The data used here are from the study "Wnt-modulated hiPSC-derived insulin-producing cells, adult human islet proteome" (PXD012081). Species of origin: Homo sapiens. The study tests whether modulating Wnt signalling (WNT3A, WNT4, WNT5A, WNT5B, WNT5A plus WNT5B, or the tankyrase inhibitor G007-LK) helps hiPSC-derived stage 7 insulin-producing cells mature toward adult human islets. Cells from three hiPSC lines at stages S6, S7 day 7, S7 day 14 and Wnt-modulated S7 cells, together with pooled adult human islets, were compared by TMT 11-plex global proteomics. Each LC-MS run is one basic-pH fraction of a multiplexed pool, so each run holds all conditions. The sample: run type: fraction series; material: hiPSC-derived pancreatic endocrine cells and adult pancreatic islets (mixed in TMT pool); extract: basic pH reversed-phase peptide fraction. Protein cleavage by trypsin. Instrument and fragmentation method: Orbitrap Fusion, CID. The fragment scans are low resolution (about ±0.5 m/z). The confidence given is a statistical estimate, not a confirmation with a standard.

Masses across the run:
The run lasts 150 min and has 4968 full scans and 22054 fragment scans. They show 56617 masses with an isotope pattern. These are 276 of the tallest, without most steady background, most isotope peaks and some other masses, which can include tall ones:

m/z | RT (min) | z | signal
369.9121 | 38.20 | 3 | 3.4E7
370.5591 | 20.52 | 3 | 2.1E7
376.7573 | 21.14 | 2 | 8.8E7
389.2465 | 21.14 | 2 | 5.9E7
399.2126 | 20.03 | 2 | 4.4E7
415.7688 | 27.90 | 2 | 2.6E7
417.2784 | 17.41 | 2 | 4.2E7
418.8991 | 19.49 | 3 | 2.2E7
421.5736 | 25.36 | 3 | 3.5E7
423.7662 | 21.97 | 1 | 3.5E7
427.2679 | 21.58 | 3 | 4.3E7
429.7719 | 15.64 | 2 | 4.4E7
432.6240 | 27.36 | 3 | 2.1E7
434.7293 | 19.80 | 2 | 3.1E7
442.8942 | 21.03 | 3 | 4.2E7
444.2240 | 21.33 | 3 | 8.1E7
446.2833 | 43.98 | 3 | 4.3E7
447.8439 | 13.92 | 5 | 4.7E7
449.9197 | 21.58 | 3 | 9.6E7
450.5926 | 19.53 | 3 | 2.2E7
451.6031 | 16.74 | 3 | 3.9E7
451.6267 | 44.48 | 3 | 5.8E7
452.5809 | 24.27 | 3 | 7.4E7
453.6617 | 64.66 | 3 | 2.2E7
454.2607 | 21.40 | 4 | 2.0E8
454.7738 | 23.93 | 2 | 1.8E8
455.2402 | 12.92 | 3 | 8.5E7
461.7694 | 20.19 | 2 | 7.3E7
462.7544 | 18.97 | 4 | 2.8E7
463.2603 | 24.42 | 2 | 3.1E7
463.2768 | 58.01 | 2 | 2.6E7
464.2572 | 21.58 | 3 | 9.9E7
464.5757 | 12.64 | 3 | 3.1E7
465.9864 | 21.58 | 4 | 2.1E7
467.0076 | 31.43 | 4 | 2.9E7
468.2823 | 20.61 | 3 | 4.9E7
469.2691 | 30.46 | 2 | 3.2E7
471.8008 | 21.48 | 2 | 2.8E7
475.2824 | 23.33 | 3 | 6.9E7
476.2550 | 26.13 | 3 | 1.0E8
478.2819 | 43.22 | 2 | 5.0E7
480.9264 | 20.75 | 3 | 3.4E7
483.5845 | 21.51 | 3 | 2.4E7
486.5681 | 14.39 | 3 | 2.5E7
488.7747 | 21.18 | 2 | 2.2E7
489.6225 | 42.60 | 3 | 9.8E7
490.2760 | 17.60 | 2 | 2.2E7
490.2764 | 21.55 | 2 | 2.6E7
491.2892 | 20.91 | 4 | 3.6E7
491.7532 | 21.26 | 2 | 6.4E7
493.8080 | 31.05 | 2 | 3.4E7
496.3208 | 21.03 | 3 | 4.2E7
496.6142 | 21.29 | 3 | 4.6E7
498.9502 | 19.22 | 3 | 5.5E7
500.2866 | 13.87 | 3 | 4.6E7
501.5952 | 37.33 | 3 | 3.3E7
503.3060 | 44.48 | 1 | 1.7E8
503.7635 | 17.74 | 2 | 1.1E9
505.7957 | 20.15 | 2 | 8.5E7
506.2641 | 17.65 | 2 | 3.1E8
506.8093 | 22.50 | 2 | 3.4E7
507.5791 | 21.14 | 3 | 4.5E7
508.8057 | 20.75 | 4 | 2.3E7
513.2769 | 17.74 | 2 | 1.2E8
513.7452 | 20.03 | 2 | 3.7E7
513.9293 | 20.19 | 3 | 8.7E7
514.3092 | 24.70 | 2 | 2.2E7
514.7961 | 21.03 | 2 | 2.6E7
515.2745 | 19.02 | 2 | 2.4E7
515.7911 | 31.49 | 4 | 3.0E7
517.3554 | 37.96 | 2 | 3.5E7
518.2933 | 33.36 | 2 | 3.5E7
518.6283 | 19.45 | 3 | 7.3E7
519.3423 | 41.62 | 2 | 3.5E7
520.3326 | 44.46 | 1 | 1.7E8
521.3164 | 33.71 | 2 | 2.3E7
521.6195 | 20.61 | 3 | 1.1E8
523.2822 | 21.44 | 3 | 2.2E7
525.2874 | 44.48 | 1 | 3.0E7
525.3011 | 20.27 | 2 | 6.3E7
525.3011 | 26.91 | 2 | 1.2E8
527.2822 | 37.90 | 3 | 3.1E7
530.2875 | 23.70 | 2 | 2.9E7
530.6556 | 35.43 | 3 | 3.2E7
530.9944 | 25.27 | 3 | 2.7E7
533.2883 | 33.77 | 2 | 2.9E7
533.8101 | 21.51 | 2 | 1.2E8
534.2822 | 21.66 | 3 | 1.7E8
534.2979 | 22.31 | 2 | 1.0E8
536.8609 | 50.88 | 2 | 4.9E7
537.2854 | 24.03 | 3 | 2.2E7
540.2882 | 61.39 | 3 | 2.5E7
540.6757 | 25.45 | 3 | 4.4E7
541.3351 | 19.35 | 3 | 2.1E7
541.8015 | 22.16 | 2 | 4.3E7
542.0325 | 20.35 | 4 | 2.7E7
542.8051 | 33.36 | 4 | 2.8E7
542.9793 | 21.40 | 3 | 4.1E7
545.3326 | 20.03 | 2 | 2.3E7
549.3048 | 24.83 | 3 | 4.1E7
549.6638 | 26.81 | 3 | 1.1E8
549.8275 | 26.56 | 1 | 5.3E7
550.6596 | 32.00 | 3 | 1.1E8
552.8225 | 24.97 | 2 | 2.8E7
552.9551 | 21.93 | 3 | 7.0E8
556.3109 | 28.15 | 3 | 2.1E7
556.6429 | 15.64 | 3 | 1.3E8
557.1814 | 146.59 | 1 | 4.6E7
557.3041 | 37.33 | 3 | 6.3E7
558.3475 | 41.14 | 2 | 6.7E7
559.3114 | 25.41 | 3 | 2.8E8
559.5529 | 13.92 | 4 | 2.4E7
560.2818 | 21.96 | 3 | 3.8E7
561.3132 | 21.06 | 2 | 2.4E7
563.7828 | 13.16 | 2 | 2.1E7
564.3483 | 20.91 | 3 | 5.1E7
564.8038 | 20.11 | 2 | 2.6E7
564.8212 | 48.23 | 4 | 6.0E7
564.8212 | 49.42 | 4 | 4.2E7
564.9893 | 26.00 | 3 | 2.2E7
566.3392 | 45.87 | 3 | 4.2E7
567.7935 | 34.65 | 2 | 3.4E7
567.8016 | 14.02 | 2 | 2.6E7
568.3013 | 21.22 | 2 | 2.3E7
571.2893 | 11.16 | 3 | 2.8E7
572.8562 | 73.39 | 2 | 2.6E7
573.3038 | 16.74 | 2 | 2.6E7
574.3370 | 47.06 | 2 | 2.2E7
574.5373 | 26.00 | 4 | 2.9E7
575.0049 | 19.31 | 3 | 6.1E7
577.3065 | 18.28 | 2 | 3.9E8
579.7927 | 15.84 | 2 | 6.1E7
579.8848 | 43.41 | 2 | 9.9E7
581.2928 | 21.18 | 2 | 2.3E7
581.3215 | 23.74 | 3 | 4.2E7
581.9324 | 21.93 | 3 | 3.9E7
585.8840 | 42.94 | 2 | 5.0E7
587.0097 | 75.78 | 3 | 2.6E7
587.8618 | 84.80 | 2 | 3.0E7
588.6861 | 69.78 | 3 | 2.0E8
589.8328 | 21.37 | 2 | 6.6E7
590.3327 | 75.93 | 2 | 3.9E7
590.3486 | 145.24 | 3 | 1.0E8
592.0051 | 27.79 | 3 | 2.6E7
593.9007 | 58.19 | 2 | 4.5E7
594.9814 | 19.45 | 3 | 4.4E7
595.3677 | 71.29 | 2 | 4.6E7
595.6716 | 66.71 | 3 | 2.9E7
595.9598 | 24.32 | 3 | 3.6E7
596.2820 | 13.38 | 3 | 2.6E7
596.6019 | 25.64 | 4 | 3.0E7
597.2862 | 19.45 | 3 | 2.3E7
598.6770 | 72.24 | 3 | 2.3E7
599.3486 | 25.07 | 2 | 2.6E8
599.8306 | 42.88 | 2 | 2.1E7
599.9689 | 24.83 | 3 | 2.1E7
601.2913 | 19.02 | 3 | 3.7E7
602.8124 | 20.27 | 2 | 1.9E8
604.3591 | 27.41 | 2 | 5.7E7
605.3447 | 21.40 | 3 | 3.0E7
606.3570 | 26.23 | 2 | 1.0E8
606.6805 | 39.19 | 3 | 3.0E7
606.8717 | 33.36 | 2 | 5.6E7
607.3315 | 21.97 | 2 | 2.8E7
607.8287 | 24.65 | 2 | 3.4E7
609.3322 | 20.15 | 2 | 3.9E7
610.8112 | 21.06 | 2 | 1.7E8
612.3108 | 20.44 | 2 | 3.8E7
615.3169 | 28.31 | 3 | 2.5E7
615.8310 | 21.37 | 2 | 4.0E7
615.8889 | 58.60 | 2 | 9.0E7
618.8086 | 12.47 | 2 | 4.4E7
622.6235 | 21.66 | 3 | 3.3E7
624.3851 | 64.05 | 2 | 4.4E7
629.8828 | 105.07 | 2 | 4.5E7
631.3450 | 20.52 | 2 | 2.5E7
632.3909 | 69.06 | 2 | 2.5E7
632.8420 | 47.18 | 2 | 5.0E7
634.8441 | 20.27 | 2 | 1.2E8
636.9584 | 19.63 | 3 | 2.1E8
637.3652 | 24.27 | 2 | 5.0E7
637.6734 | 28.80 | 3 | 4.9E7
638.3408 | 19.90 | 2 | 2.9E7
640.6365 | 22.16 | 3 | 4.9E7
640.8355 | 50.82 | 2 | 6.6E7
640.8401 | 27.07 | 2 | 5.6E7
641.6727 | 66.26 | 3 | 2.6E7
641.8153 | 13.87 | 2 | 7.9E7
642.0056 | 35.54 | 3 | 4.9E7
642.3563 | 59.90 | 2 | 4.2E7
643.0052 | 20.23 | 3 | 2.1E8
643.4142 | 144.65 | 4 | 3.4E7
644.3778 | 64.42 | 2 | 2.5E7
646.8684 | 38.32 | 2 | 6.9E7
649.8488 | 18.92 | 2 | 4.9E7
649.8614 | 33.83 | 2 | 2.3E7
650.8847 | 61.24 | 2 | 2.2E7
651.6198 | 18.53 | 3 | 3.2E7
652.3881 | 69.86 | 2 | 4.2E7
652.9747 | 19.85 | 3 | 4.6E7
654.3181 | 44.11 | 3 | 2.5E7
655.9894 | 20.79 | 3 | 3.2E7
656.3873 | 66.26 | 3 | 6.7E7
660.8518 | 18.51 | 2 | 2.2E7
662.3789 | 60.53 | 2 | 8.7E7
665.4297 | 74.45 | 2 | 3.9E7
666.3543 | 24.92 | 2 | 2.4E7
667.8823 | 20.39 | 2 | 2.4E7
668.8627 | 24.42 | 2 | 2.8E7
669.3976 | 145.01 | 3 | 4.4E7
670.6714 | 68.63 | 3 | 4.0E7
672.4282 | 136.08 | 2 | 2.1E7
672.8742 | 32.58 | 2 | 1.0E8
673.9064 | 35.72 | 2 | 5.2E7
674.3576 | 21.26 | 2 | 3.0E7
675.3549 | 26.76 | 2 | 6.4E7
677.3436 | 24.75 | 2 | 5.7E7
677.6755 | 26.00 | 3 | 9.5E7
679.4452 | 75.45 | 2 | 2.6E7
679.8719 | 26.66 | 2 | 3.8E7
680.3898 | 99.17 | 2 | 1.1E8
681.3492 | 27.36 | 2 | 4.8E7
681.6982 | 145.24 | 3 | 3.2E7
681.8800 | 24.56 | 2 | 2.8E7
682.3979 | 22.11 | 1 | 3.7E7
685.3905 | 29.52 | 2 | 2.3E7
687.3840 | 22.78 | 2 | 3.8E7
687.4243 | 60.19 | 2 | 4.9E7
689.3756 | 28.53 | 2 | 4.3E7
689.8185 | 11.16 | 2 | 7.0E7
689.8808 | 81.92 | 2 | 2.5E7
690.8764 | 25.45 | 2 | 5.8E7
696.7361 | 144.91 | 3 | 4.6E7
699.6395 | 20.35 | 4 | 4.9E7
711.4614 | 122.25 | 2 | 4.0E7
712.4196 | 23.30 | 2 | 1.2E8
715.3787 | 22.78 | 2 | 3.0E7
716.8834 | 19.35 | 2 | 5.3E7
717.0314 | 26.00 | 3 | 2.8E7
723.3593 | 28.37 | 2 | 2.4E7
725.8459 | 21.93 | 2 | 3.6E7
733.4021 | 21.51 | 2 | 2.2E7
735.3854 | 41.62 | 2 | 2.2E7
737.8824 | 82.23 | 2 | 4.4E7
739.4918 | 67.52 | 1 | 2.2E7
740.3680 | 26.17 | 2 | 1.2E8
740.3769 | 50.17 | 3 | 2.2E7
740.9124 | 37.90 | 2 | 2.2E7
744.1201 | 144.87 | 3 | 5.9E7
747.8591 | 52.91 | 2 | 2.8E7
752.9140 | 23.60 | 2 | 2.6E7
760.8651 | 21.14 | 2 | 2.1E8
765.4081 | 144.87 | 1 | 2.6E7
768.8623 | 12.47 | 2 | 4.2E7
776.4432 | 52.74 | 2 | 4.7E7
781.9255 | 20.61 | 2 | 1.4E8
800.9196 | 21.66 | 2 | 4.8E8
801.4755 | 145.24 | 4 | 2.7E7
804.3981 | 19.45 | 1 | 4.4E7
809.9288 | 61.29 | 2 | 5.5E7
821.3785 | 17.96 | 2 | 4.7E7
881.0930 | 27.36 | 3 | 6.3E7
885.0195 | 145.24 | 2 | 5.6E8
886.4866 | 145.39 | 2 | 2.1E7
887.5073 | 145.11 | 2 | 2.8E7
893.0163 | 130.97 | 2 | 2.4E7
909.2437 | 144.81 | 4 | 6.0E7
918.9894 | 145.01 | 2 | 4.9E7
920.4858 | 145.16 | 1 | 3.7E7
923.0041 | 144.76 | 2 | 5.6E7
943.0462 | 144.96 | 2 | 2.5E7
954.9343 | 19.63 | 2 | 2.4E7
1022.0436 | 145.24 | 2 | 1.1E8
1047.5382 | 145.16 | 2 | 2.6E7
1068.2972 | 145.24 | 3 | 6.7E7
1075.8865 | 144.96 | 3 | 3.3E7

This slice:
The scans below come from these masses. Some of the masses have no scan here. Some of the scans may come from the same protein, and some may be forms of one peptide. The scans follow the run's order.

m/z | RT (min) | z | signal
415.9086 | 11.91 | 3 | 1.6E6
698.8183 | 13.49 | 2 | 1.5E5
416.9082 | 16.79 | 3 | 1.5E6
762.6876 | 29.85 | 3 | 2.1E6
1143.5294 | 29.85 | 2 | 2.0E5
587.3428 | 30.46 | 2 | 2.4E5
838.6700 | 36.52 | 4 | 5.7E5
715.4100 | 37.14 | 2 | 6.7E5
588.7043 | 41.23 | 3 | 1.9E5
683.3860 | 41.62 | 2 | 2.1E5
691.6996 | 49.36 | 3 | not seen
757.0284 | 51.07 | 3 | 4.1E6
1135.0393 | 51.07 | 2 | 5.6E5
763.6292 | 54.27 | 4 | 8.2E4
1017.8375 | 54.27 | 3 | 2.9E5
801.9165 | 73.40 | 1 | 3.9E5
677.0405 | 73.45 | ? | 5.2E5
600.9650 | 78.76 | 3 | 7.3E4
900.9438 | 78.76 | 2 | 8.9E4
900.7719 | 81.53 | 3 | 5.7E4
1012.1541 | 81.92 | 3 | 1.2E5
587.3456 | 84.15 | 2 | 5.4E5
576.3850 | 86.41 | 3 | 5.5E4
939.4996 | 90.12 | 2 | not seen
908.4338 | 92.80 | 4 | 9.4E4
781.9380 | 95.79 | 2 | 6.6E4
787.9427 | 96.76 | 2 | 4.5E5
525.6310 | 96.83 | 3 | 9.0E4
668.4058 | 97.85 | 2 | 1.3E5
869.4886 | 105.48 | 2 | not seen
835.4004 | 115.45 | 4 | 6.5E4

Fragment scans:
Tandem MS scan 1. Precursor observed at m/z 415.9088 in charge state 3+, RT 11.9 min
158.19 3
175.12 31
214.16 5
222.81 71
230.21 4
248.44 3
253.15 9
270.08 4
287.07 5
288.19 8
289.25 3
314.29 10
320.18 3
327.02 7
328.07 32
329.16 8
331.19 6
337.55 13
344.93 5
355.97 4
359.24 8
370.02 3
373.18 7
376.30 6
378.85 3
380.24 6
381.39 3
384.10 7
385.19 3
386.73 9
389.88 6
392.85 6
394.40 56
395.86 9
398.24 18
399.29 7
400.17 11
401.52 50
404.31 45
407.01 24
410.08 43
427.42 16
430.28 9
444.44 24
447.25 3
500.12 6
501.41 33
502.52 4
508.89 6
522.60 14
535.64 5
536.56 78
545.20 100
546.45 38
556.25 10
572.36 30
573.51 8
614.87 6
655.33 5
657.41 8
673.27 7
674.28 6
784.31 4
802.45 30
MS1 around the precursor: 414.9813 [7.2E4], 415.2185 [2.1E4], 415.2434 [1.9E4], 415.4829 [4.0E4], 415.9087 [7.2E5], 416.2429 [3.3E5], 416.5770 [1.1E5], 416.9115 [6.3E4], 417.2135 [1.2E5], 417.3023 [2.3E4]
Identified fragments: y(1)+ = 175.12 | y(3)++ = 222.81 | b(1)+ = 359.24 | b(2)+ = 430.28 | b(3)+ = 501.41 | b(4)+ = 572.36 | b(6)+ = 802.45 | b(6)++ = 401.52 | b(8)++ = 536.56 | y(2)-NH3+ = 314.29 | y(5)-NH3+ = 657.41 | b(5)++ or y(5)++ = 337.55 | y(8)++ or y(3)+ = 444.44 | parent-H2O+++ = 410.08 | b(3)+ isotope = 502.52
Candidates:
1) [+229.1629]-EAAATEIRR - 99%
Source protein: C-terminal-binding protein 2 (CTBP2, P56545)

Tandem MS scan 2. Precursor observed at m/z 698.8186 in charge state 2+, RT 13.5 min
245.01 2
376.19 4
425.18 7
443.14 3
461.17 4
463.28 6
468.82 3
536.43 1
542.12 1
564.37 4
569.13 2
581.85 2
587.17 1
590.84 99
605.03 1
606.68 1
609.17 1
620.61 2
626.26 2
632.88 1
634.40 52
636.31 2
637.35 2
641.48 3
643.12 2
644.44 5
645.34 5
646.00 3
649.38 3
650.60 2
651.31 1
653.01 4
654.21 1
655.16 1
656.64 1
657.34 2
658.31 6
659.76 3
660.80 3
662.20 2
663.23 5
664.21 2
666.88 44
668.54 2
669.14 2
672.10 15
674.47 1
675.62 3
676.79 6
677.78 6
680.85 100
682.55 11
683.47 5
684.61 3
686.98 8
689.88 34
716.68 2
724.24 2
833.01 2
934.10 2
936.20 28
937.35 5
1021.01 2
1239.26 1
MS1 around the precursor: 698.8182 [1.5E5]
Identified fragments: y(1)+ = 376.19 | y(2)+ = 463.28 | y(3)+ = 564.37 | y(4)+ = 724.24 | y(6)++ = 468.82 | y(8)++ = 590.84 | y(9)++ = 634.40 | b(4)+ = 461.17 | b(4)-H2O+ = 443.14 | parent-H2O++ = 689.88
Candidates:
1) [+42.0106]-SSPM[+15.9949]PDC[+57.0215]TSK[+229.1629] - 99%
Source protein: Inhibitor of Bruton tyrosine kinase (IBTK, Q9P2D0)

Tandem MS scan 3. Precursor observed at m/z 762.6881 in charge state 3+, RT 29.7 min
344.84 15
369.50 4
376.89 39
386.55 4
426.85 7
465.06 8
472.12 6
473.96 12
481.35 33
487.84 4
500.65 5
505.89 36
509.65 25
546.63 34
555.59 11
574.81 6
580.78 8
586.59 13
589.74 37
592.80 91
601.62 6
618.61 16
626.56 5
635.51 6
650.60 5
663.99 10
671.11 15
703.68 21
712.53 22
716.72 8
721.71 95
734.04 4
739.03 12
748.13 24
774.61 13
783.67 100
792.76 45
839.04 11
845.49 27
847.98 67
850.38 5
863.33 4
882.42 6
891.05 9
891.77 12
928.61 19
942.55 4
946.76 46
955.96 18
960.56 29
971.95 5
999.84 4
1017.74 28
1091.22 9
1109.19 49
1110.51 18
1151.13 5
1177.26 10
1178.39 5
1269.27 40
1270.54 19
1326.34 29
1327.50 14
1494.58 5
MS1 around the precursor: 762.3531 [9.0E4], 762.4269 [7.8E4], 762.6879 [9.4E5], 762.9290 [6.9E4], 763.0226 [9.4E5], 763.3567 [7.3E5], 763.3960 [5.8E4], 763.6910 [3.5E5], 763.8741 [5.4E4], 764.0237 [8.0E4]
Identified fragments: y(3)+ = 592.80 | y(5)+ = 792.76 | y(7)+ = 960.56 | y(8)+ = 1017.74 | y(8)++ = 509.65 | y(9)++ = 589.74 | y(10)++ = 671.11 | y(15)++ = 971.95 | b(3)+ = 601.62 | b(4)+ = 716.72 | b(5)+ = 845.49 | b(6)+ = 946.76 | b(6)++ = 473.96 | b(7)++ = 555.59 | b(8)++ = 635.51 | b(9)++ = 663.99 | b(11)+ = 1494.58 | b(11)++ = 748.13 | b(12)++ = 783.67 | b(13)++ = 847.98 | b(14)++ = 891.77 | b(15)++ = 955.96 | y(7)-H2O+ = 942.55 | y(8)-H2O++ = 500.65 | b(6)-H2O+ = 928.61 | b(8)-H2O++ = 626.56 | b(11)-H2O++ = 739.03 | b(13)-H2O++ = 839.04 | b(14)-H2O++ = 882.42 | y(9)-H2O++ or y(9)-NH3++ = 580.78 | b(10)-H2O++ or y(4)-H2O+ = 703.68 | b(10)++ or y(11)-H2O++ = 712.53 | y(11)++ or y(4)+ = 721.71 | y(5)-H2O+ or b(12)-H2O++ = 774.61
Candidates:
1) [+229.1629]-NPC[+57.0215]DETYC[+57.0215]GPAAESEK[+229.1629] - 99%
Source protein: Carboxypeptidase B (CPB1, P15086)

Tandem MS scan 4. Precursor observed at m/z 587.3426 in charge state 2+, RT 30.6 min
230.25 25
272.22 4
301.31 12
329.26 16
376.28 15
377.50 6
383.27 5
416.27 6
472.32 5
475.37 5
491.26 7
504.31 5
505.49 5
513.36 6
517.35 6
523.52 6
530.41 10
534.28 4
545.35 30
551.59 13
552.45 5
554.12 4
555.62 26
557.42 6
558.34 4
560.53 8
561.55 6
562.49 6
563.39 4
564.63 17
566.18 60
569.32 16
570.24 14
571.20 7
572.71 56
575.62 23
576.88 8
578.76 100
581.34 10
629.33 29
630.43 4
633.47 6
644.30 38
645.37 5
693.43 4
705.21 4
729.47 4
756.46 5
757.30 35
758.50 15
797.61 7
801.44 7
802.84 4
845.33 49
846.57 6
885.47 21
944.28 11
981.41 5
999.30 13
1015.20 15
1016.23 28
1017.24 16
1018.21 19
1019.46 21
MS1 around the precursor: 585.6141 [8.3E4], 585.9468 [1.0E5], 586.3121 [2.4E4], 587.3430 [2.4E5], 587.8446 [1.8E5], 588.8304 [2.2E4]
Identified fragments: y(4)+ = 530.41 | y(5)+ = 629.33 | y(7)+ = 845.33 | b(1)+ = 329.26 | b(2)+ = 416.27 | b(3)+ = 545.35 | b(4)+ = 644.30 | b(5)+ = 757.30 | b(6)+ = 885.47 | b(7)+ = 999.30 | y(2)-NH3+ = 272.22 | y(4)-NH3+ = 513.36 | b(7)-H2O+ = 981.41 | a(1)+ = 301.31 | a(3)+ = 517.35 | a(5)+ = 729.47 | parent-H2O++ = 578.76 | y(5)+ isotope = 630.43 | b(4)+ isotope = 645.37
Candidates:
1) [+229.1629]-VSEVLQNR - 99%
Source protein: Ectonucleoside triphosphate diphosphohydrolase 6 (ENTPD6, O75354)

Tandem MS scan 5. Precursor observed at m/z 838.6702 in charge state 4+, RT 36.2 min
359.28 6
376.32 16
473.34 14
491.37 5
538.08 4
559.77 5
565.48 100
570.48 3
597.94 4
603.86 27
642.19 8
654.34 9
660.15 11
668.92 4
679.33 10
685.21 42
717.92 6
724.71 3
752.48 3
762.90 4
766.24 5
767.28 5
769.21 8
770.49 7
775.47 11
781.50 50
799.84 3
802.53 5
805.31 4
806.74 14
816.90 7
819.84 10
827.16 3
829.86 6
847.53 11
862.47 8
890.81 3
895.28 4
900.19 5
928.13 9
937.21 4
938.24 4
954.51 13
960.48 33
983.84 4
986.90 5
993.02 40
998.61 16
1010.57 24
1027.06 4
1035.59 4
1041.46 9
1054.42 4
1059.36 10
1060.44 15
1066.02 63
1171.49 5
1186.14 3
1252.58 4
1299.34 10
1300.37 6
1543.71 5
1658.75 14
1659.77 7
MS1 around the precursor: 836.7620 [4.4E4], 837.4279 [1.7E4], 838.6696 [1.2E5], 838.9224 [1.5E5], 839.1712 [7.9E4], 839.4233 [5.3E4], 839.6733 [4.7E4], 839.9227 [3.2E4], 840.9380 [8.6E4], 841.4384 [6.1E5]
Identified fragments: y(1)+ = 376.32 | y(2)+ = 491.37 | y(3)+ = 654.34 | y(9)++ = 668.92 | y(10)++ = 847.53 | y(11)+++ = 603.86 | y(12)+++ = 642.19 | y(13)++ = 1027.06 | y(13)+++ = 685.21 | y(16)++ = 1171.49 | y(16)+++ = 781.50 | y(17)+++ = 819.84 | y(20)+++ = 928.13 | y(21)+++ = 960.48 | y(22)+++ = 998.61 | b(2)+ = 473.34 | b(3)+ = 570.48 | b(7)+ = 1010.57 | b(12)+ = 1543.71 | b(13)+ = 1658.75 | b(13)++ = 829.86 | b(19)+++ = 862.47 | b(22)+++ = 993.02 | b(13)+ isotope = 1659.77
Candidates:
1) [+229.1629]-ENPPVEDSSDEDDK[+229.1629]RNQGNLYDK[+229.1629] - 99%
Source protein: Dolichyl-diphosphooligosaccharide--protein glycosyltransferase subunit STT3B (STT3B, Q8TCJ2)

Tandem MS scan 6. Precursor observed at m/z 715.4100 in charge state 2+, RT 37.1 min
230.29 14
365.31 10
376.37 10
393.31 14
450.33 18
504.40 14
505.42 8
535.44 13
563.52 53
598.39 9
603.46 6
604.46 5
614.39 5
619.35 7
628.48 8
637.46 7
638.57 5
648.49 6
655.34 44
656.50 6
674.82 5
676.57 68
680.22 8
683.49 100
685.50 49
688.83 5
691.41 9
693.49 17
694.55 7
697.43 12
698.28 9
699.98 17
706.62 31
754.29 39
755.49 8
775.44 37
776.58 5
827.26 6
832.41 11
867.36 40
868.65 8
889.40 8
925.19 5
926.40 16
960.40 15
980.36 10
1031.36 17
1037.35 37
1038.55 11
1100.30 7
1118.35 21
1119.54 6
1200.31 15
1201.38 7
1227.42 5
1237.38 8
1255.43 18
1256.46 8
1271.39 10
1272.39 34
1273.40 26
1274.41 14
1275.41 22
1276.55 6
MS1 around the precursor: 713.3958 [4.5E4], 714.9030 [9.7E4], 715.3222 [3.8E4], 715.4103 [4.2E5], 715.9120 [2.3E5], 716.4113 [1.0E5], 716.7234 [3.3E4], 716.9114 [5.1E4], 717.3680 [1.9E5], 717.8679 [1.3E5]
Identified fragments: y(6)+ = 598.39 | y(7)+ = 655.34 | y(8)+ = 754.29 | y(9)+ = 867.36 | y(10)+ = 980.36 | y(11)+ = 1037.35 | b(1)+ = 393.31 | b(2)+ = 450.33 | b(3)+ = 563.52 | b(4)+ = 676.57 | b(5)+ = 775.44 | b(6)+ = 832.41 | b(7)+ = 889.40 | b(8)+ = 960.40 | b(9)+ = 1031.36 | b(10)+ = 1118.35 | b(11)+ = 1255.43 | b(11)++ = 628.48 | a(1)+ = 365.31 | a(3)+ = 535.44 | a(4)+ = 648.49 | parent-H2O++ = 706.62 | y(7)+ isotope = 656.50 | y(8)+ isotope = 755.49 | b(5)+ isotope = 776.58 | b(10)+ isotope = 1119.54 | b(11)+ isotope = 1256.46
Candidates:
1) [+229.1629]-YGLLVGGAASHR - 99%
Source protein: Nicotinate-nucleotide pyrophosphorylase [carboxylating] (QPRT, Q15274)

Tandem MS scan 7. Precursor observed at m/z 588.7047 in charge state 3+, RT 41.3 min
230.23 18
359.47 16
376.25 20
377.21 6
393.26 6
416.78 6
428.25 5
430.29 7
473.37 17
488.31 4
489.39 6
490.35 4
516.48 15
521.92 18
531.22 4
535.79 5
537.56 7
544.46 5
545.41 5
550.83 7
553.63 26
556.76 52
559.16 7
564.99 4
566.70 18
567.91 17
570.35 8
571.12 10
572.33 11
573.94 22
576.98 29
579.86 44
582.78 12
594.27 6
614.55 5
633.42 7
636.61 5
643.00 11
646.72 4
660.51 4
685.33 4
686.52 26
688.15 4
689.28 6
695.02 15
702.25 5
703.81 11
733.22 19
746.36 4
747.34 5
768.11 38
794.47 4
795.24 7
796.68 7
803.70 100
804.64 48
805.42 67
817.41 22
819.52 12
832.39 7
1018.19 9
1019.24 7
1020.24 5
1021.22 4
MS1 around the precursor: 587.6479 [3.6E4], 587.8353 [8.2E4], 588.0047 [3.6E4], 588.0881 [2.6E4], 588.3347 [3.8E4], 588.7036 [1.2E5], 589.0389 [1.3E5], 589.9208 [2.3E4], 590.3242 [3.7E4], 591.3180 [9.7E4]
Identified fragments: y(1)+ = 376.25 | y(4)++ = 473.37 | y(7)++ = 614.55 | y(8)++ = 643.00 | b(1)+ = 393.26 | b(4)+ = 594.27 | b(6)+ = 819.52 | b(8)++ = 516.48 | b(9)++ = 695.02 | parent-H2O+++ = 582.78 | y(1)+ isotope = 377.21
Candidates:
1) [+229.1629]-YSGGPQIVK[+229.1629]K[+229.1629] - 99%
Source protein: Serine/threonine-protein phosphatase 2A 56 kDa regulatory subunit delta isoform (PPP2R5D, Q14738)

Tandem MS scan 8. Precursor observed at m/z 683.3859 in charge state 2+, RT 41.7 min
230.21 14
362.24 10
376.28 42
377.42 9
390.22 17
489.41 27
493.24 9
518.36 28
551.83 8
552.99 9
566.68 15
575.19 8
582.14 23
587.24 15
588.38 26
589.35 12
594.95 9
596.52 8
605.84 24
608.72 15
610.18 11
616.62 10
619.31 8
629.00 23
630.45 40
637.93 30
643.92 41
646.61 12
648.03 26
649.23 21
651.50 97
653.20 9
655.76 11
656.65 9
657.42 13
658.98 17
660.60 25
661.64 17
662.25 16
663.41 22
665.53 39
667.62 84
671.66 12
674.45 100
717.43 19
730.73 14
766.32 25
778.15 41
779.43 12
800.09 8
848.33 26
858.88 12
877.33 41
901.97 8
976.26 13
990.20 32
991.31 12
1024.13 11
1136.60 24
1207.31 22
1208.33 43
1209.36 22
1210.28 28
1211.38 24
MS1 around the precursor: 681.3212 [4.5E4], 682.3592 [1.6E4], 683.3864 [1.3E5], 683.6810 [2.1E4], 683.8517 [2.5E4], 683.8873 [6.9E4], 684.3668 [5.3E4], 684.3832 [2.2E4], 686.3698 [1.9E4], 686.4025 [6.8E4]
Identified fragments: y(1)+ = 376.28 | y(2)+ = 489.41 | y(3)+ = 588.38 | y(4)+ = 717.43 | y(5)+ = 848.33 | b(1)+ = 390.22 | b(2)+ = 518.36 | b(4)+ = 778.15 | b(5)+ = 877.33 | b(6)+ = 990.20 | a(1)+ = 362.24 | parent-H2O++ = 674.45 | y(1)+ isotope = 377.42 | y(3)+ isotope = 589.35 | b(6)+ isotope = 991.31
Candidates:
1) [+229.1629]-C[+57.0215]QMEVIK[+229.1629] - 99%
Source protein: Death-associated protein kinase 1 (DAPK1, P53355)

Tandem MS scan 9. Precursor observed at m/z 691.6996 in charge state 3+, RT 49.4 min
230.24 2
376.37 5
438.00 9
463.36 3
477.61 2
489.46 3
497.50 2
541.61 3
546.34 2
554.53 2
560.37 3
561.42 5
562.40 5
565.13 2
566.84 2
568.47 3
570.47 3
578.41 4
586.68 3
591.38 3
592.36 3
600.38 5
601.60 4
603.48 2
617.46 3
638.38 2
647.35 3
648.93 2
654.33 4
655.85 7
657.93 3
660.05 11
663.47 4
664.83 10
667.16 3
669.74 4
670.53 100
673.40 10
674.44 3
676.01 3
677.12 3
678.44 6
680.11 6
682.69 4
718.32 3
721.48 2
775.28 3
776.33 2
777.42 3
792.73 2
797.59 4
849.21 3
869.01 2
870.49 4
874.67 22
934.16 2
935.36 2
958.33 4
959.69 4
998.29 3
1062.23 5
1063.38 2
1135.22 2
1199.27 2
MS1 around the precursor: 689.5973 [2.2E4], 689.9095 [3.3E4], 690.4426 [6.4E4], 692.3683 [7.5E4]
Identified fragments: y(1)+ = 376.37 | y(2)+ = 489.46 | y(3)+ = 617.46 | y(5)+ = 874.67 | y(5)++ = 438.00 | y(7)++ = 570.47 | y(9)++ = 678.44 | b(3)+ = 603.48 | b(4)+ = 718.32
Candidates:
1) [+229.1629]-M[+15.9949]LLDSEQHPC[+57.0215]QLK[+229.1629] - 99%
Source protein: Pyrroline-5-carboxylate reductase 2 (PYCR2, Q96C36)

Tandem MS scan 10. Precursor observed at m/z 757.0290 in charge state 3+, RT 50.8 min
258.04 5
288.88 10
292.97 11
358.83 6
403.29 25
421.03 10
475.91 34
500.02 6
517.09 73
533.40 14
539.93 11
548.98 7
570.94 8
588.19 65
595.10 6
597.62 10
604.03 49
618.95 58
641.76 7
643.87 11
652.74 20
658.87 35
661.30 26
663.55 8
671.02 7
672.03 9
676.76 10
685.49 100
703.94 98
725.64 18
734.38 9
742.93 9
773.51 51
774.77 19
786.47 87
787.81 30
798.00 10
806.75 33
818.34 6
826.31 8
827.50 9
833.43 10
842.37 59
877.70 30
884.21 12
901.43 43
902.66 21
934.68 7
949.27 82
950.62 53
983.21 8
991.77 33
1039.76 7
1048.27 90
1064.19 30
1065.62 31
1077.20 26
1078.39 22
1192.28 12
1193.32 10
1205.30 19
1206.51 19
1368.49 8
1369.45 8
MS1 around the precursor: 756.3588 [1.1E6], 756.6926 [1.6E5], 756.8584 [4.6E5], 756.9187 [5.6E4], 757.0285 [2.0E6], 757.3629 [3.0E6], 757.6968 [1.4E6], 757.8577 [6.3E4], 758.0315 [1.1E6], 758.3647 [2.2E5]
Identified fragments: y(7)+ = 773.51 | y(8)+ = 901.43 | y(9)+ = 1064.19 | y(10)+ = 1192.28 | y(11)++ = 661.30 | y(14)++ = 826.31 | b(6)+ = 786.47 | b(7)+ = 949.27 | b(8)+ = 1077.20 | b(9)+ = 1205.30 | b(10)+ = 1368.49 | b(12)++ = 806.75 | b(13)++ = 842.37 | b(14)++ = 877.70 | b(15)++ = 934.68 | b(17)++ = 1048.27 | y(15)++ or y(8)-NH3+ = 884.21 | y(17)++ or b(16)++ = 991.77 | b(8)+ isotope = 1078.39 | y(10)+ isotope = 1193.32 | b(10)+ isotope = 1369.45
Candidates:
1) [+229.1629]-GESDPAYQQYQDAANNLR - 99%
Source protein: Protein disulfide-isomerase A4 (PDIA4, P13667)

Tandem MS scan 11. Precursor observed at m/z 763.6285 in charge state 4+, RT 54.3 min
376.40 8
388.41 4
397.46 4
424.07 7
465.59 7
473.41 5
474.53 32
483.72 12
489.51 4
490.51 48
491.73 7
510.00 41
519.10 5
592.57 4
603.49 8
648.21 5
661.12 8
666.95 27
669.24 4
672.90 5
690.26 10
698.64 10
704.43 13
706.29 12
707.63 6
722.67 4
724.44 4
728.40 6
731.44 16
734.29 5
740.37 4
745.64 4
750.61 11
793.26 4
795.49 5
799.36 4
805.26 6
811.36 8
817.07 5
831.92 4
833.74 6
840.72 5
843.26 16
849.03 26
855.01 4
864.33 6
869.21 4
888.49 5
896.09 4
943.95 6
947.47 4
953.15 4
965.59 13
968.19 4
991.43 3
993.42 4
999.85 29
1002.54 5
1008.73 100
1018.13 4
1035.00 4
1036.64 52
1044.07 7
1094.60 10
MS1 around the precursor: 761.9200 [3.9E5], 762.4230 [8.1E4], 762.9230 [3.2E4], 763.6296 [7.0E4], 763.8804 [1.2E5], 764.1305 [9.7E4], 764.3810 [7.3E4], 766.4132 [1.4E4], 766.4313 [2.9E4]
Identified fragments: y(1)+ = 376.40 | y(2)+ = 490.51 | y(3)+ = 603.49 | y(4)+ = 704.43 | y(5)+ = 833.74 | y(14)++ = 896.09 | y(16)++ = 1008.73 | y(18)++ = 1094.60 | b(7)+ = 965.59 | b(8)+ = 1036.64 | b(13)++ = 795.49 | b(15)++ = 888.49 | b(17)++ = 1002.54 | y(2)-NH3+ = 473.41 | y(16)-H2O++ = 999.85
Candidates:
1) [+229.1629]-SC[+57.0215]TQSATAPQQEADAEVNTETLNK[+229.1629] - 99%
Source protein: MYND-type zinc finger-containing chromatin reader ZMYND8 (ZMYND8, Q9ULU4)

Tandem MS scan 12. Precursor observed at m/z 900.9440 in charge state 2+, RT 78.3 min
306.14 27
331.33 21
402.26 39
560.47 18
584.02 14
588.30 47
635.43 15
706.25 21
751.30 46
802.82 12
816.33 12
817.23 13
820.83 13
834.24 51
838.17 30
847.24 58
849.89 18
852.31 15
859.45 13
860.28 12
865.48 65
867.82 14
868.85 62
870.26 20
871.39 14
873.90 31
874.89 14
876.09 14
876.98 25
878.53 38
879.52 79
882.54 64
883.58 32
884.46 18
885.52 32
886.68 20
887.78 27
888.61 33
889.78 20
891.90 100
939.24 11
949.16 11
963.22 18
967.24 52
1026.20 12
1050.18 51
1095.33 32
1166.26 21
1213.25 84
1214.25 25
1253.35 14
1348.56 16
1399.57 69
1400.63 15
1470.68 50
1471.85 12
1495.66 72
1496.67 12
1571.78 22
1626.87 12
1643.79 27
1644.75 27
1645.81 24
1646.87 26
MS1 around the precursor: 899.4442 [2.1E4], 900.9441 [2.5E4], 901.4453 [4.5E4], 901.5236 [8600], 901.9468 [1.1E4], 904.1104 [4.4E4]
Identified fragments: y(2)+ = 306.14 | y(5)+ = 635.43 | y(6)+ = 706.25 | y(7)+ = 834.24 | y(8)+ = 963.22 | y(9)+ = 1050.18 | y(10)+ = 1213.25 | y(11)+ = 1399.57 | y(12)+ = 1470.68 | b(1)+ = 331.33 | b(2)+ = 402.26 | b(3)+ = 588.30 | b(4)+ = 751.30 | b(5)+ = 838.17 | b(6)+ = 967.24 | b(7)+ = 1095.33 | b(8)+ = 1166.26 | b(9)+ = 1253.35 | b(11)+ = 1495.66 | b(12)+ = 1626.87 | y(7)-H2O+ = 816.33 | y(7)-NH3+ = 817.23 | b(10)-H2O+ = 1348.56 | parent-H2O++ = 891.90 | y(10)+ isotope = 1214.25 | y(11)+ isotope = 1400.63 | y(12)+ isotope = 1471.85 | b(11)+ isotope = 1496.67
Candidates:
1) [+229.1629]-TAWYSEQASLEMR - 99%
Source protein: C-terminal-binding protein 2 (CTBP2, P56545)

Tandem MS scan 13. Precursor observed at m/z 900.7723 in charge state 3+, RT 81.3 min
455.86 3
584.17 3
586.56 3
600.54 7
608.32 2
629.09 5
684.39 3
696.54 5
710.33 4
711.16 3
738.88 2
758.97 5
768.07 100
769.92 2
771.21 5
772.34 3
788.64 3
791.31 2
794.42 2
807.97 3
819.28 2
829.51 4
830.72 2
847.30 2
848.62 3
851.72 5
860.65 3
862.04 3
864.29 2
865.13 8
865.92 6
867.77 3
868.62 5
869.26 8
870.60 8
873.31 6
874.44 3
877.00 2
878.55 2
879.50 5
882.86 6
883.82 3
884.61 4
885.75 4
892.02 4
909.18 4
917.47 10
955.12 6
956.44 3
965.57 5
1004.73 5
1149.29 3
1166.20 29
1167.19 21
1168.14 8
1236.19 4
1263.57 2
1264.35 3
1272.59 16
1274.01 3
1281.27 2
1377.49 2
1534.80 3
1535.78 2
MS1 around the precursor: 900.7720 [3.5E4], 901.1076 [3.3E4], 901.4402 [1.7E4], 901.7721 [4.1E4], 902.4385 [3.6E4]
Identified fragments: y(5)+ = 771.21 | y(7)+ = 955.12 | y(9)+ = 1166.20 | y(10)+ = 1281.27 | b(2)+ = 684.39 | b(9)++ = 768.07 | b(11)++ = 873.31 | y(5)+ isotope = 772.34 | y(9)+ isotope = 1167.19
Candidates:
1) [+229.1629]-PK[+229.1629]PEC[+57.0215]EGYDPNALYC[+57.0215]IC[+57.0215]R - 99%
Source protein: Death-inducer obliterator 1 (DIDO1, Q9BTC0)

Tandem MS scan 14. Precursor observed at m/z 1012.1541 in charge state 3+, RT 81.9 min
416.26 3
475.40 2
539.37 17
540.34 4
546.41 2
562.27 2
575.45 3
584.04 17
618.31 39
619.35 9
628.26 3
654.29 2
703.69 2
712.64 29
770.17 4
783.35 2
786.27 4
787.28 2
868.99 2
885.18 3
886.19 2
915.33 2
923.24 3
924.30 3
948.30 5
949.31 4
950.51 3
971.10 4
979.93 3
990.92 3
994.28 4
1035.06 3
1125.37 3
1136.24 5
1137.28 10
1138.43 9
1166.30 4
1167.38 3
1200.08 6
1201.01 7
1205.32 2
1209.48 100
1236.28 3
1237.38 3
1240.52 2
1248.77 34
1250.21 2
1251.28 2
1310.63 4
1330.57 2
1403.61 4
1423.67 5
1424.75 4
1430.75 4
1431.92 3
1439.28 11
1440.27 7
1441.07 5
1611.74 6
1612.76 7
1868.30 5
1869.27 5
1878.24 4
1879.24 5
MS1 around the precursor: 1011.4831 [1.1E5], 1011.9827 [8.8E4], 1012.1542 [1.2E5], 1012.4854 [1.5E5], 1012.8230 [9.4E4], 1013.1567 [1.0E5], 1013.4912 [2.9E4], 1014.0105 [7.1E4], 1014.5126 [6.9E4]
Identified fragments: y(2)+ = 539.37 | y(3)+ = 654.29 | y(4)+ = 783.35 | y(7)++ = 584.04 | y(10)+ = 1423.67 | y(10)++ = 712.64 | y(11)++ = 770.17 | y(18)++ = 1209.48 | b(2)+ = 416.26 | b(4)+ = 618.31 | b(6)+ = 786.27 | b(12)+ = 1611.74 | b(20)++ = 1248.77 | y(2)+ isotope = 540.34 | b(4)+ isotope = 619.35 | b(6)+ isotope = 787.28 | y(10)+ isotope = 1424.75 | b(12)+ isotope = 1612.76
Candidates:
1) [+229.1629]-GESDPAYQQYQDAAN[+0.9840]NLREDYK[+229.1629] - 80%
2) [+229.1629]-GESDPAYQQYQDAANN[+0.9840]LREDYK[+229.1629] - 15%
Source protein: Protein disulfide-isomerase A4 (PDIA4, P13667)

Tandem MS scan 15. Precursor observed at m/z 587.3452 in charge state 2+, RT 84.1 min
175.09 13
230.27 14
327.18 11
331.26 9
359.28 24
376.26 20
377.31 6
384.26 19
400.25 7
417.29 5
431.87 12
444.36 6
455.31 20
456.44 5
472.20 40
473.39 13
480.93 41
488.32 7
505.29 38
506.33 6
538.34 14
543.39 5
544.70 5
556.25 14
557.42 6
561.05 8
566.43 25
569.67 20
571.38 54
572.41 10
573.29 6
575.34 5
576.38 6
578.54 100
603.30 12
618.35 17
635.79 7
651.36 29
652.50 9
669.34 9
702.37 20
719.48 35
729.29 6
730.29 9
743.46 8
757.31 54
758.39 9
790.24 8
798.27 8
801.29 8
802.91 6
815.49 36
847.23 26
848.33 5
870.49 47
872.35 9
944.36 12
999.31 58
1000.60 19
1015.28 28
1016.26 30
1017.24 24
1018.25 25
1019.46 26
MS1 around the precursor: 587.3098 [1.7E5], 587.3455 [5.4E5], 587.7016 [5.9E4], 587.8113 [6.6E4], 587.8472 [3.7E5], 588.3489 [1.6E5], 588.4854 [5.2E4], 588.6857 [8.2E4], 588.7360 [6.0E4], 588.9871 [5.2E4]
Identified fragments: y(1)+ = 175.09 | y(3)+ = 417.29 | y(4)+ = 603.30 | y(5)+ = 702.37 | y(6)+ = 815.49 | b(1)+ = 359.28 | b(2)+ = 472.20 | b(3)+ = 571.38 | b(4)+ = 757.31 | b(5)+ = 870.49 | b(6)+ = 999.31 | y(3)-NH3+ = 400.25 | a(1)+ = 331.26 | a(2)+ = 444.36 | a(3)+ = 543.39 | parent-H2O++ = 578.54 | b(2)+ isotope = 473.39 | b(3)+ isotope = 572.41 | b(4)+ isotope = 758.39
Candidates:
1) [+229.1629]-EIVWLER - 99%
Source protein: Ensconsin (MAP7, Q14244)

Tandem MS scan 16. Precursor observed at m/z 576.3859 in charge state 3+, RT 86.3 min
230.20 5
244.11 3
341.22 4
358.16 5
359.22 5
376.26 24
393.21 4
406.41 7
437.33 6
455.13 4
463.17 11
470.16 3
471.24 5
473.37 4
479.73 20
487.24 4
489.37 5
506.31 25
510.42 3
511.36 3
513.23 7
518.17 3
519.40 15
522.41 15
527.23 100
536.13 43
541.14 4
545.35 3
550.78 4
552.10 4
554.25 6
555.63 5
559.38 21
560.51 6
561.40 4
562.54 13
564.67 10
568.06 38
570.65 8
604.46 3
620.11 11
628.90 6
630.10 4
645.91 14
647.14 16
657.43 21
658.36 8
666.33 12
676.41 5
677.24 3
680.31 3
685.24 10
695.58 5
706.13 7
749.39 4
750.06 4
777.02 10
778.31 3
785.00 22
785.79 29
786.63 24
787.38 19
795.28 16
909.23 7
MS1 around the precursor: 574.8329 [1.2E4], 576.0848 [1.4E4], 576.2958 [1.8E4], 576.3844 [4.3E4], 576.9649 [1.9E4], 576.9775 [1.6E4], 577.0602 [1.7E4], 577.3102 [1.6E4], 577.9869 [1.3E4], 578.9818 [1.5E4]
Identified fragments: y(1)+ = 376.26 | y(2)+ = 489.37 | y(4)+ = 657.43 | y(6)++ = 564.67 | y(8)++ = 685.24 | b(4)++ = 479.73 | b(5)++ = 536.13 | b(7)++ = 620.11 | b(5)-H2O++ or b(5)-NH3++ = 527.23 | y(4)+ isotope = 658.36
Candidates:
1) [+229.1629]-ELQK[+229.1629]LPALK[+229.1629] - 99%
Source protein: Serine/threonine-protein phosphatase 2A 56 kDa regulatory subunit delta isoform (PPP2R5D, Q14738)

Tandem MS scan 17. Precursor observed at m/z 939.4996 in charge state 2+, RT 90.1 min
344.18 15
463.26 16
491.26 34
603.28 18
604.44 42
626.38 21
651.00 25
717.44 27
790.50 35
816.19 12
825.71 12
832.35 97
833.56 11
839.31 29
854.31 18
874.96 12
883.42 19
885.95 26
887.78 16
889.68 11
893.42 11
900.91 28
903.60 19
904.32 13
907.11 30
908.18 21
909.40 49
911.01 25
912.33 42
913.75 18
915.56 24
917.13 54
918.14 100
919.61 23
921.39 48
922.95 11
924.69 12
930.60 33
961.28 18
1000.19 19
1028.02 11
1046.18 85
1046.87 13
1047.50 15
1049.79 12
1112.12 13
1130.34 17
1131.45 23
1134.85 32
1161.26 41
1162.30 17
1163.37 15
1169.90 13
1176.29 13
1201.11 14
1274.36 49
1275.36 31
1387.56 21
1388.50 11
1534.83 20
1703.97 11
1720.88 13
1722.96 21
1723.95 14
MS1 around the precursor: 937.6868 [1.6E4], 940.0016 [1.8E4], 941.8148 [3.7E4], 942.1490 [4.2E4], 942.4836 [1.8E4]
Identified fragments: y(6)+ = 603.28 | y(8)+ = 816.19 | y(9)+ = 917.13 | y(10)+ = 1046.18 | y(11)+ = 1161.26 | y(12)+ = 1274.36 | y(13)+ = 1387.56 | b(1)+ = 344.18 | b(2)+ = 491.26 | b(4)+ = 717.44 | b(5)+ = 832.35 | b(6)+ = 961.28 | b(8)+ = 1176.29 | parent-H2O++ = 930.60 | y(11)+ isotope = 1162.30 | y(13)+ isotope = 1388.50
Candidates:
1) [+229.1629]-NFILDQ[+0.9840]TNVSAAAQR - 90%
2) [+229.1629]-NFILDQTN[+0.9840]VSAAAQR - 5%
Source protein: Heterogeneous nuclear ribonucleoprotein U (HNRNPU, Q00839)

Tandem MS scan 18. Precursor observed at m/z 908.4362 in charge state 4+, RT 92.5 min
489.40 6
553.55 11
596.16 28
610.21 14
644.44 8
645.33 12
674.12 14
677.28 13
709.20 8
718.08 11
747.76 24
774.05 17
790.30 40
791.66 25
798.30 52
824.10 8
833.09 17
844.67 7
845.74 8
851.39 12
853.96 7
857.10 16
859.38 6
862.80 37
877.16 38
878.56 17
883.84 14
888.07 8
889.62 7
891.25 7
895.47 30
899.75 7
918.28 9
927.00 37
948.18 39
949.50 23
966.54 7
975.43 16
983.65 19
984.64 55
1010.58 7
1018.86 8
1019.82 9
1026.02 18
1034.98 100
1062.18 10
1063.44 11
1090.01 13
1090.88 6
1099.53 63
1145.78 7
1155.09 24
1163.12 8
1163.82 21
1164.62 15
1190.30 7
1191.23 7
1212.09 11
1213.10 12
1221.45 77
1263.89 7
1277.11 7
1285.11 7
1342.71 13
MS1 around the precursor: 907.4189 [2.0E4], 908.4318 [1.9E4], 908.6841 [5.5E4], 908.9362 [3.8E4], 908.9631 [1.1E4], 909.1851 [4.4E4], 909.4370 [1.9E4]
Identified fragments: y(14)++ = 983.65 | y(15)++ = 1034.98 | y(16)++ = 1099.53 | y(17)++ = 1163.82 | y(18)++ = 1221.45 | y(19)++ = 1285.11 | y(19)+++ = 857.10 | b(4)+ = 677.28 | b(5)+ = 790.30 | b(6)+ = 877.16 | b(7)+ = 948.18 | b(8)+ = 1062.18 | b(9)+ = 1190.30 | b(13)++ = 833.09 | b(16)++ = 1018.86 | y(16)-H2O++ = 1090.01 | y(18)-H2O++ = 1212.09 | b(9)+ isotope = 1191.23
Candidates:
1) [+229.1629]-QGM[+15.9949]DLSANQDEETDQETFQLEIDRDTK[+229.1629] - 99%
Source protein: Fascin (FSCN1, Q16658)

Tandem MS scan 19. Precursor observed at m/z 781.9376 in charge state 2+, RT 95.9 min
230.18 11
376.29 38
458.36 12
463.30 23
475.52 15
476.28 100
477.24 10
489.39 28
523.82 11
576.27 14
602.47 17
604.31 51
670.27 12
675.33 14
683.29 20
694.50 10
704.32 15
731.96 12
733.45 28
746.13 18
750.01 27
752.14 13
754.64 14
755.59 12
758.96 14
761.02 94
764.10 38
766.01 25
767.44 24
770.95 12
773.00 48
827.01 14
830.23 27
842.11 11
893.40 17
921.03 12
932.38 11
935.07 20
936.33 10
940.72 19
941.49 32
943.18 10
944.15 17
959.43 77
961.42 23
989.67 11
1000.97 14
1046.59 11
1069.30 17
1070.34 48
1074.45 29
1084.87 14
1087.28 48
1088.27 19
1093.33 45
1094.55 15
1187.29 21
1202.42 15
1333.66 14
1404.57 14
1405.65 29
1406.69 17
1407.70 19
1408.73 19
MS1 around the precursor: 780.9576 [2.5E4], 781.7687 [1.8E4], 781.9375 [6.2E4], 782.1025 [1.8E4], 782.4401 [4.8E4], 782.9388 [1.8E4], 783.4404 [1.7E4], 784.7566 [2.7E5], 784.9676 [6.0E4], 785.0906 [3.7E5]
Identified fragments: y(1)+ = 376.29 | y(2)+ = 489.39 | y(3)+ = 602.47 | y(4)+ = 733.45 | y(6)+ = 959.43 | y(7)+ = 1087.28 | y(8)+ = 1202.42 | b(2)+ = 476.28 | b(3)+ = 604.31 | b(5)+ = 830.23 | b(6)+ = 961.42 | b(7)+ = 1074.45 | b(4)-H2O+ = 683.29 | a(3)+ = 576.27 | parent-H2O++ = 773.00 | b(2)+ isotope = 477.24 | y(7)+ isotope = 1088.27
Candidates:
1) [+229.1629]-MDQPEMILK[+229.1629] - 99%
Source protein: S-adenosyl-L-methionine-dependent tRNA 4-demethylwyosine synthase TYW1B (TYW1B, Q6NUM6) (or a close relative)

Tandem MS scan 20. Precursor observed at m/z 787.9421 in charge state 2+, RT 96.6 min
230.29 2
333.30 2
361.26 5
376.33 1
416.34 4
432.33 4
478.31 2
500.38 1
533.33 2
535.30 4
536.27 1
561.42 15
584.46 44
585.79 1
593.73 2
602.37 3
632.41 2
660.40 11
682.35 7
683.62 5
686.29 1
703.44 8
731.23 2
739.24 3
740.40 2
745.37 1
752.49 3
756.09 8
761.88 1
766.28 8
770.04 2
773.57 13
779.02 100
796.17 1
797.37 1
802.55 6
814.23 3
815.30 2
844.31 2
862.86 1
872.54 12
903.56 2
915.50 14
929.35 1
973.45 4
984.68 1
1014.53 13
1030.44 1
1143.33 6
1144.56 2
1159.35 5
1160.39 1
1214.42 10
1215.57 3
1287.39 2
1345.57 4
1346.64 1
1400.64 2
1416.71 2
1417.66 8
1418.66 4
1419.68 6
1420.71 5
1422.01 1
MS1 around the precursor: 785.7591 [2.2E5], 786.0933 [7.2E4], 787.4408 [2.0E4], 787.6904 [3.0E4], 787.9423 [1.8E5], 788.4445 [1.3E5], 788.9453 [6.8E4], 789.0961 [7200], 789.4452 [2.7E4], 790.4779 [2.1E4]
Identified fragments: y(3)+ = 416.34 | y(5)+ = 602.37 | y(6)+ = 703.44 | y(7)+ = 802.55 | y(8)+ = 915.50 | y(9)+ = 1014.53 | y(11)+ = 1214.42 | b(1)+ = 361.26 | b(2)+ = 432.33 | b(3)+ = 561.42 | b(4)+ = 660.40 | b(5)+ = 773.57 | b(6)+ = 872.54 | b(7)+ = 973.45 | b(11)+ = 1400.64 | y(5)-H2O+ = 584.46 | a(3)+ = 533.33 | parent-H2O++ = 779.02 | y(11)+ isotope = 1215.57
Candidates:
1) [+229.1629]-MAEVLVTGEQLR - 99%
Source protein: DEP domain-containing mTOR-interacting protein (DEPTOR, Q8TB45)

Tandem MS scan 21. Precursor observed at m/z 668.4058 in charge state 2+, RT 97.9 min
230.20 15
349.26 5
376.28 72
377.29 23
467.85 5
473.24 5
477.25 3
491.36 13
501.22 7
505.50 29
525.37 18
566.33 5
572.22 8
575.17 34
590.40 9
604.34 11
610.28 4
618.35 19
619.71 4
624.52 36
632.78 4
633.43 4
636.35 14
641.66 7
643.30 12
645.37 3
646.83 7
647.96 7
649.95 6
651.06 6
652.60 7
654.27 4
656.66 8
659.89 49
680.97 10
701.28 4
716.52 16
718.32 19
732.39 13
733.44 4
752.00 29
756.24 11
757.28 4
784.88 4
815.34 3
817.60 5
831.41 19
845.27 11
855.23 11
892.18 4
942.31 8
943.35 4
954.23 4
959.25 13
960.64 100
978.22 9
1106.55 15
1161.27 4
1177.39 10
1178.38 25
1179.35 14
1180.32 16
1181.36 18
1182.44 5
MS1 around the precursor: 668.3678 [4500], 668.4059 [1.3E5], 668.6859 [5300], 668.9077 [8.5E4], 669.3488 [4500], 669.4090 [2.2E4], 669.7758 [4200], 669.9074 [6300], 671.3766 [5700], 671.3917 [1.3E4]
Identified fragments: y(1)+ = 376.28 | y(2)+ = 491.36 | y(3)+ = 604.34 | y(4)+ = 718.32 | y(5)+ = 831.41 | b(2)+ = 505.50 | b(3)+ = 618.35 | b(4)+ = 732.39 | b(5)+ = 845.27 | b(6)+ = 960.64 | y(2)-H2O+ = 473.24 | y(4)-NH3+ = 701.28 | a(1)+ = 349.26 | a(2)+ = 477.25 | a(3)+ = 590.40 | b(4)+ isotope = 733.44
Candidates:
1) [+229.1629]-FQLNLDK[+229.1629] - 99%
Source protein: MYND-type zinc finger-containing chromatin reader ZMYND8 (ZMYND8, Q9ULU4)

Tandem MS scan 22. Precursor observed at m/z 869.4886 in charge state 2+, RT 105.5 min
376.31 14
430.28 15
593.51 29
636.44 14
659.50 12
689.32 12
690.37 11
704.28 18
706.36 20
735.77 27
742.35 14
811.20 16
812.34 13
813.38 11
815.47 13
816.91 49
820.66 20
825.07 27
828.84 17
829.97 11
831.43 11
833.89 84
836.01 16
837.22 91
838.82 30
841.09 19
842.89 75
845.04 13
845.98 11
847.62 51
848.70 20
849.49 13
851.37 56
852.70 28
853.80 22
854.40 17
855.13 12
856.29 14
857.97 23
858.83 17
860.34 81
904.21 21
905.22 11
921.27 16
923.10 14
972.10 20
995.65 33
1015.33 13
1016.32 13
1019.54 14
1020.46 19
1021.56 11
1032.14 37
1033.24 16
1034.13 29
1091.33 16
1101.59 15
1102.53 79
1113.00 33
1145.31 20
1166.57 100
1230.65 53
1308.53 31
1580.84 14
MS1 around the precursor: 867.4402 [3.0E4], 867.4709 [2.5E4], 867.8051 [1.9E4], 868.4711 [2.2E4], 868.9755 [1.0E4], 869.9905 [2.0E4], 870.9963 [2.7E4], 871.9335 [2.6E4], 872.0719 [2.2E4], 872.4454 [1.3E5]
Identified fragments: y(7)+ = 704.28 | y(10)+ = 1032.14 | y(11)+ = 1145.31 | y(12)+ = 1308.53 | b(2)+ = 430.28 | b(4)+ = 706.36 | b(6)+ = 921.27 | b(8)+ = 1091.33 | y(10)-NH3+ = 1015.33 | y(9)+ or b(6)-NH3+ = 904.21 | parent-H2O++ = 860.34 | y(10)+ isotope = 1033.24
Candidates:
1) [+229.1629]-SIYIQSIGSLGNTR - 99%
Source protein: Archaemetzincin-2 (AMZ2, Q86W34)

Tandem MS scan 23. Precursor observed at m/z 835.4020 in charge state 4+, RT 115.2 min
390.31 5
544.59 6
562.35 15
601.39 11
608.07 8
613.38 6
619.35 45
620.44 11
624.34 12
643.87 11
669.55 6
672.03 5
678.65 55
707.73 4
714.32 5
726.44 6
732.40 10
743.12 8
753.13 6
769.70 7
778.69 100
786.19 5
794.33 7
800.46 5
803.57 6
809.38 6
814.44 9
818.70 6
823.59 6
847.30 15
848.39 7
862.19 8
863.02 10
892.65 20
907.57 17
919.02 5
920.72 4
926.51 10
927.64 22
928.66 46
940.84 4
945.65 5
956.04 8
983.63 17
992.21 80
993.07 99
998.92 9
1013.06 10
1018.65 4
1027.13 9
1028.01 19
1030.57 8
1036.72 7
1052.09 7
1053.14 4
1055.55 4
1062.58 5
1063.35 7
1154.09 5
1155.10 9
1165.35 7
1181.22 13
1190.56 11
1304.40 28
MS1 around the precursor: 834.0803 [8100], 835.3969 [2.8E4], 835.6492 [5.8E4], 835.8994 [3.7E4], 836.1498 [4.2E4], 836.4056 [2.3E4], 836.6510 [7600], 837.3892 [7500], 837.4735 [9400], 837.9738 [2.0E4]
Identified fragments: y(4)+ = 390.31 | y(6)+ = 562.35 | y(7)+ = 619.35 | y(8)+ = 732.40 | y(9)+ = 847.30 | y(15)++ = 678.65 | y(16)++ = 743.12 | y(19)++ = 892.65 | y(21)++ = 998.92 | b(4)+ = 613.38 | b(5)+ = 726.44 | b(13)++ = 778.69 | b(17)++ = 992.21 | b(24)++ = 1304.40 | y(8)-H2O+ = 714.32 | y(11)-NH3+ = 1030.57 | b(6)-H2O+ = 823.59 | b(17)-H2O++ = 983.63 | b(22)-H2O++ = 1181.22 | y(13)++ or y(7)-H2O+ = 601.39 | y(7)+ isotope = 620.44 | y(9)+ isotope = 848.39
Candidates:
1) [+229.1629]-LQAALDDEEAGGRPAMEPGN[-17.0265]GSLDLGGDSAGR - 50%
Source protein: Heterogeneous nuclear ribonucleoprotein U (HNRNPU, Q00839), if the peptide is right

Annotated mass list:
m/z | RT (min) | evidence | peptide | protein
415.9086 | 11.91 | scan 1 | [+229.1629]-EAAATEIRR | CTBP2
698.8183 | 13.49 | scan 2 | [+42.0106]-SSPM[+15.9949]PDC[+57.0215]TSK[+229.1629] | IBTK
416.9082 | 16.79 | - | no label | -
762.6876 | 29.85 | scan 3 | [+229.1629]-NPC[+57.0215]DETYC[+57.0215]GPAAESEK[+229.1629] | CPB1
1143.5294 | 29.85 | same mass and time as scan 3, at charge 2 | [+229.1629]-NPC[+57.0215]DETYC[+57.0215]GPAAESEK[+229.1629] | CPB1
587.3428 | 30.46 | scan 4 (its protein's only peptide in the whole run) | [+229.1629]-VSEVLQNR | ENTPD6 (rests on one peptide)
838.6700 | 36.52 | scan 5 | [+229.1629]-ENPPVEDSSDEDDK[+229.1629]RNQGNLYDK[+229.1629] | STT3B
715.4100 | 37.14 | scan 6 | [+229.1629]-YGLLVGGAASHR | QPRT
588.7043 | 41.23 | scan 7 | [+229.1629]-YSGGPQIVK[+229.1629]K[+229.1629] | PPP2R5D
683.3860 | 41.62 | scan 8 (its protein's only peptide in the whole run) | [+229.1629]-C[+57.0215]QMEVIK[+229.1629] | DAPK1 (rests on one peptide)
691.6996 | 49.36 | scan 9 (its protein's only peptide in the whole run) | [+229.1629]-M[+15.9949]LLDSEQHPC[+57.0215]QLK[+229.1629] | PYCR2 (rests on one peptide)
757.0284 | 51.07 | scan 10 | [+229.1629]-GESDPAYQQYQDAANNLR | PDIA4
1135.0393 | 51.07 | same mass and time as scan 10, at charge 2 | [+229.1629]-GESDPAYQQYQDAANNLR | PDIA4
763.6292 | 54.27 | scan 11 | [+229.1629]-SC[+57.0215]TQSATAPQQEADAEVNTETLNK[+229.1629] | ZMYND8
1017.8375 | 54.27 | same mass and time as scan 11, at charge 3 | [+229.1629]-SC[+57.0215]TQSATAPQQEADAEVNTETLNK[+229.1629] | ZMYND8
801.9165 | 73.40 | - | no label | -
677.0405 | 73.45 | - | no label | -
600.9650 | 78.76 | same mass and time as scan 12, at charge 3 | [+229.1629]-TAWYSEQASLEMR | CTBP2
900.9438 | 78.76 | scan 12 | [+229.1629]-TAWYSEQASLEMR | CTBP2
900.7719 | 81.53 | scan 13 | [+229.1629]-PK[+229.1629]PEC[+57.0215]EGYDPNALYC[+57.0215]IC[+57.0215]R | DIDO1
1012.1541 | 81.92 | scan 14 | [+229.1629]-GESDPAYQQYQDAAN[+0.9840]NLREDYK[+229.1629] (site uncertain) | PDIA4
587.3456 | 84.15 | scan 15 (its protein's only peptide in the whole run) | [+229.1629]-EIVWLER | MAP7 (rests on one peptide)
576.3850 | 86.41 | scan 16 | [+229.1629]-ELQK[+229.1629]LPALK[+229.1629] | PPP2R5D
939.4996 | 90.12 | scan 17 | [+229.1629]-NFILDQ[+0.9840]TNVSAAAQR (site uncertain) | HNRNPU
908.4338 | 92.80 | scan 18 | [+229.1629]-QGM[+15.9949]DLSANQDEETDQETFQLEIDRDTK[+229.1629] | FSCN1
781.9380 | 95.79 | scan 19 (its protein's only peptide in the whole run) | [+229.1629]-MDQPEMILK[+229.1629] | TYW1B (or a close relative) (rests on one peptide)
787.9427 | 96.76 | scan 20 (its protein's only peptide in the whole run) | [+229.1629]-MAEVLVTGEQLR | DEPTOR (rests on one peptide)
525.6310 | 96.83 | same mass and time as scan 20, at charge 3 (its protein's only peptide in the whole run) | [+229.1629]-MAEVLVTGEQLR | DEPTOR (rests on one peptide)
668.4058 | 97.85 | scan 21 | [+229.1629]-FQLNLDK[+229.1629] | ZMYND8
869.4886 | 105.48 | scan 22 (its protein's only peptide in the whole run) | [+229.1629]-SIYIQSIGSLGNTR | AMZ2 (rests on one peptide)
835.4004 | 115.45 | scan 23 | [+229.1629]-LQAALDDEEAGGRPAMEPGN[-17.0265]GSLDLGGDSAGR (only a guess) | HNRNPU, if the peptide is right

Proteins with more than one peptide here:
- Scans 1 and 12: 2 peptides of C-terminal-binding protein 2 (CTBP2, P56545). These scans cover residues 322-343 of its 445 residues.
- Scans 7 and 16: 2 peptides of Serine/threonine-protein phosphatase 2A 56 kDa regulatory subunit delta isoform (PPP2R5D, Q14738). These scans cover residues 74-83 and 99-107 of its 602 residues.
- Scans 10 and 14: 2 peptides of Protein disulfide-isomerase A4 (PDIA4, P13667). These scans cover residues 314-335 of its 645 residues.
- Scans 11 and 21: 2 peptides of MYND-type zinc finger-containing chromatin reader ZMYND8 (ZMYND8, Q9ULU4). These scans cover residues 556-562 and 1061-1084 of its 1186 residues.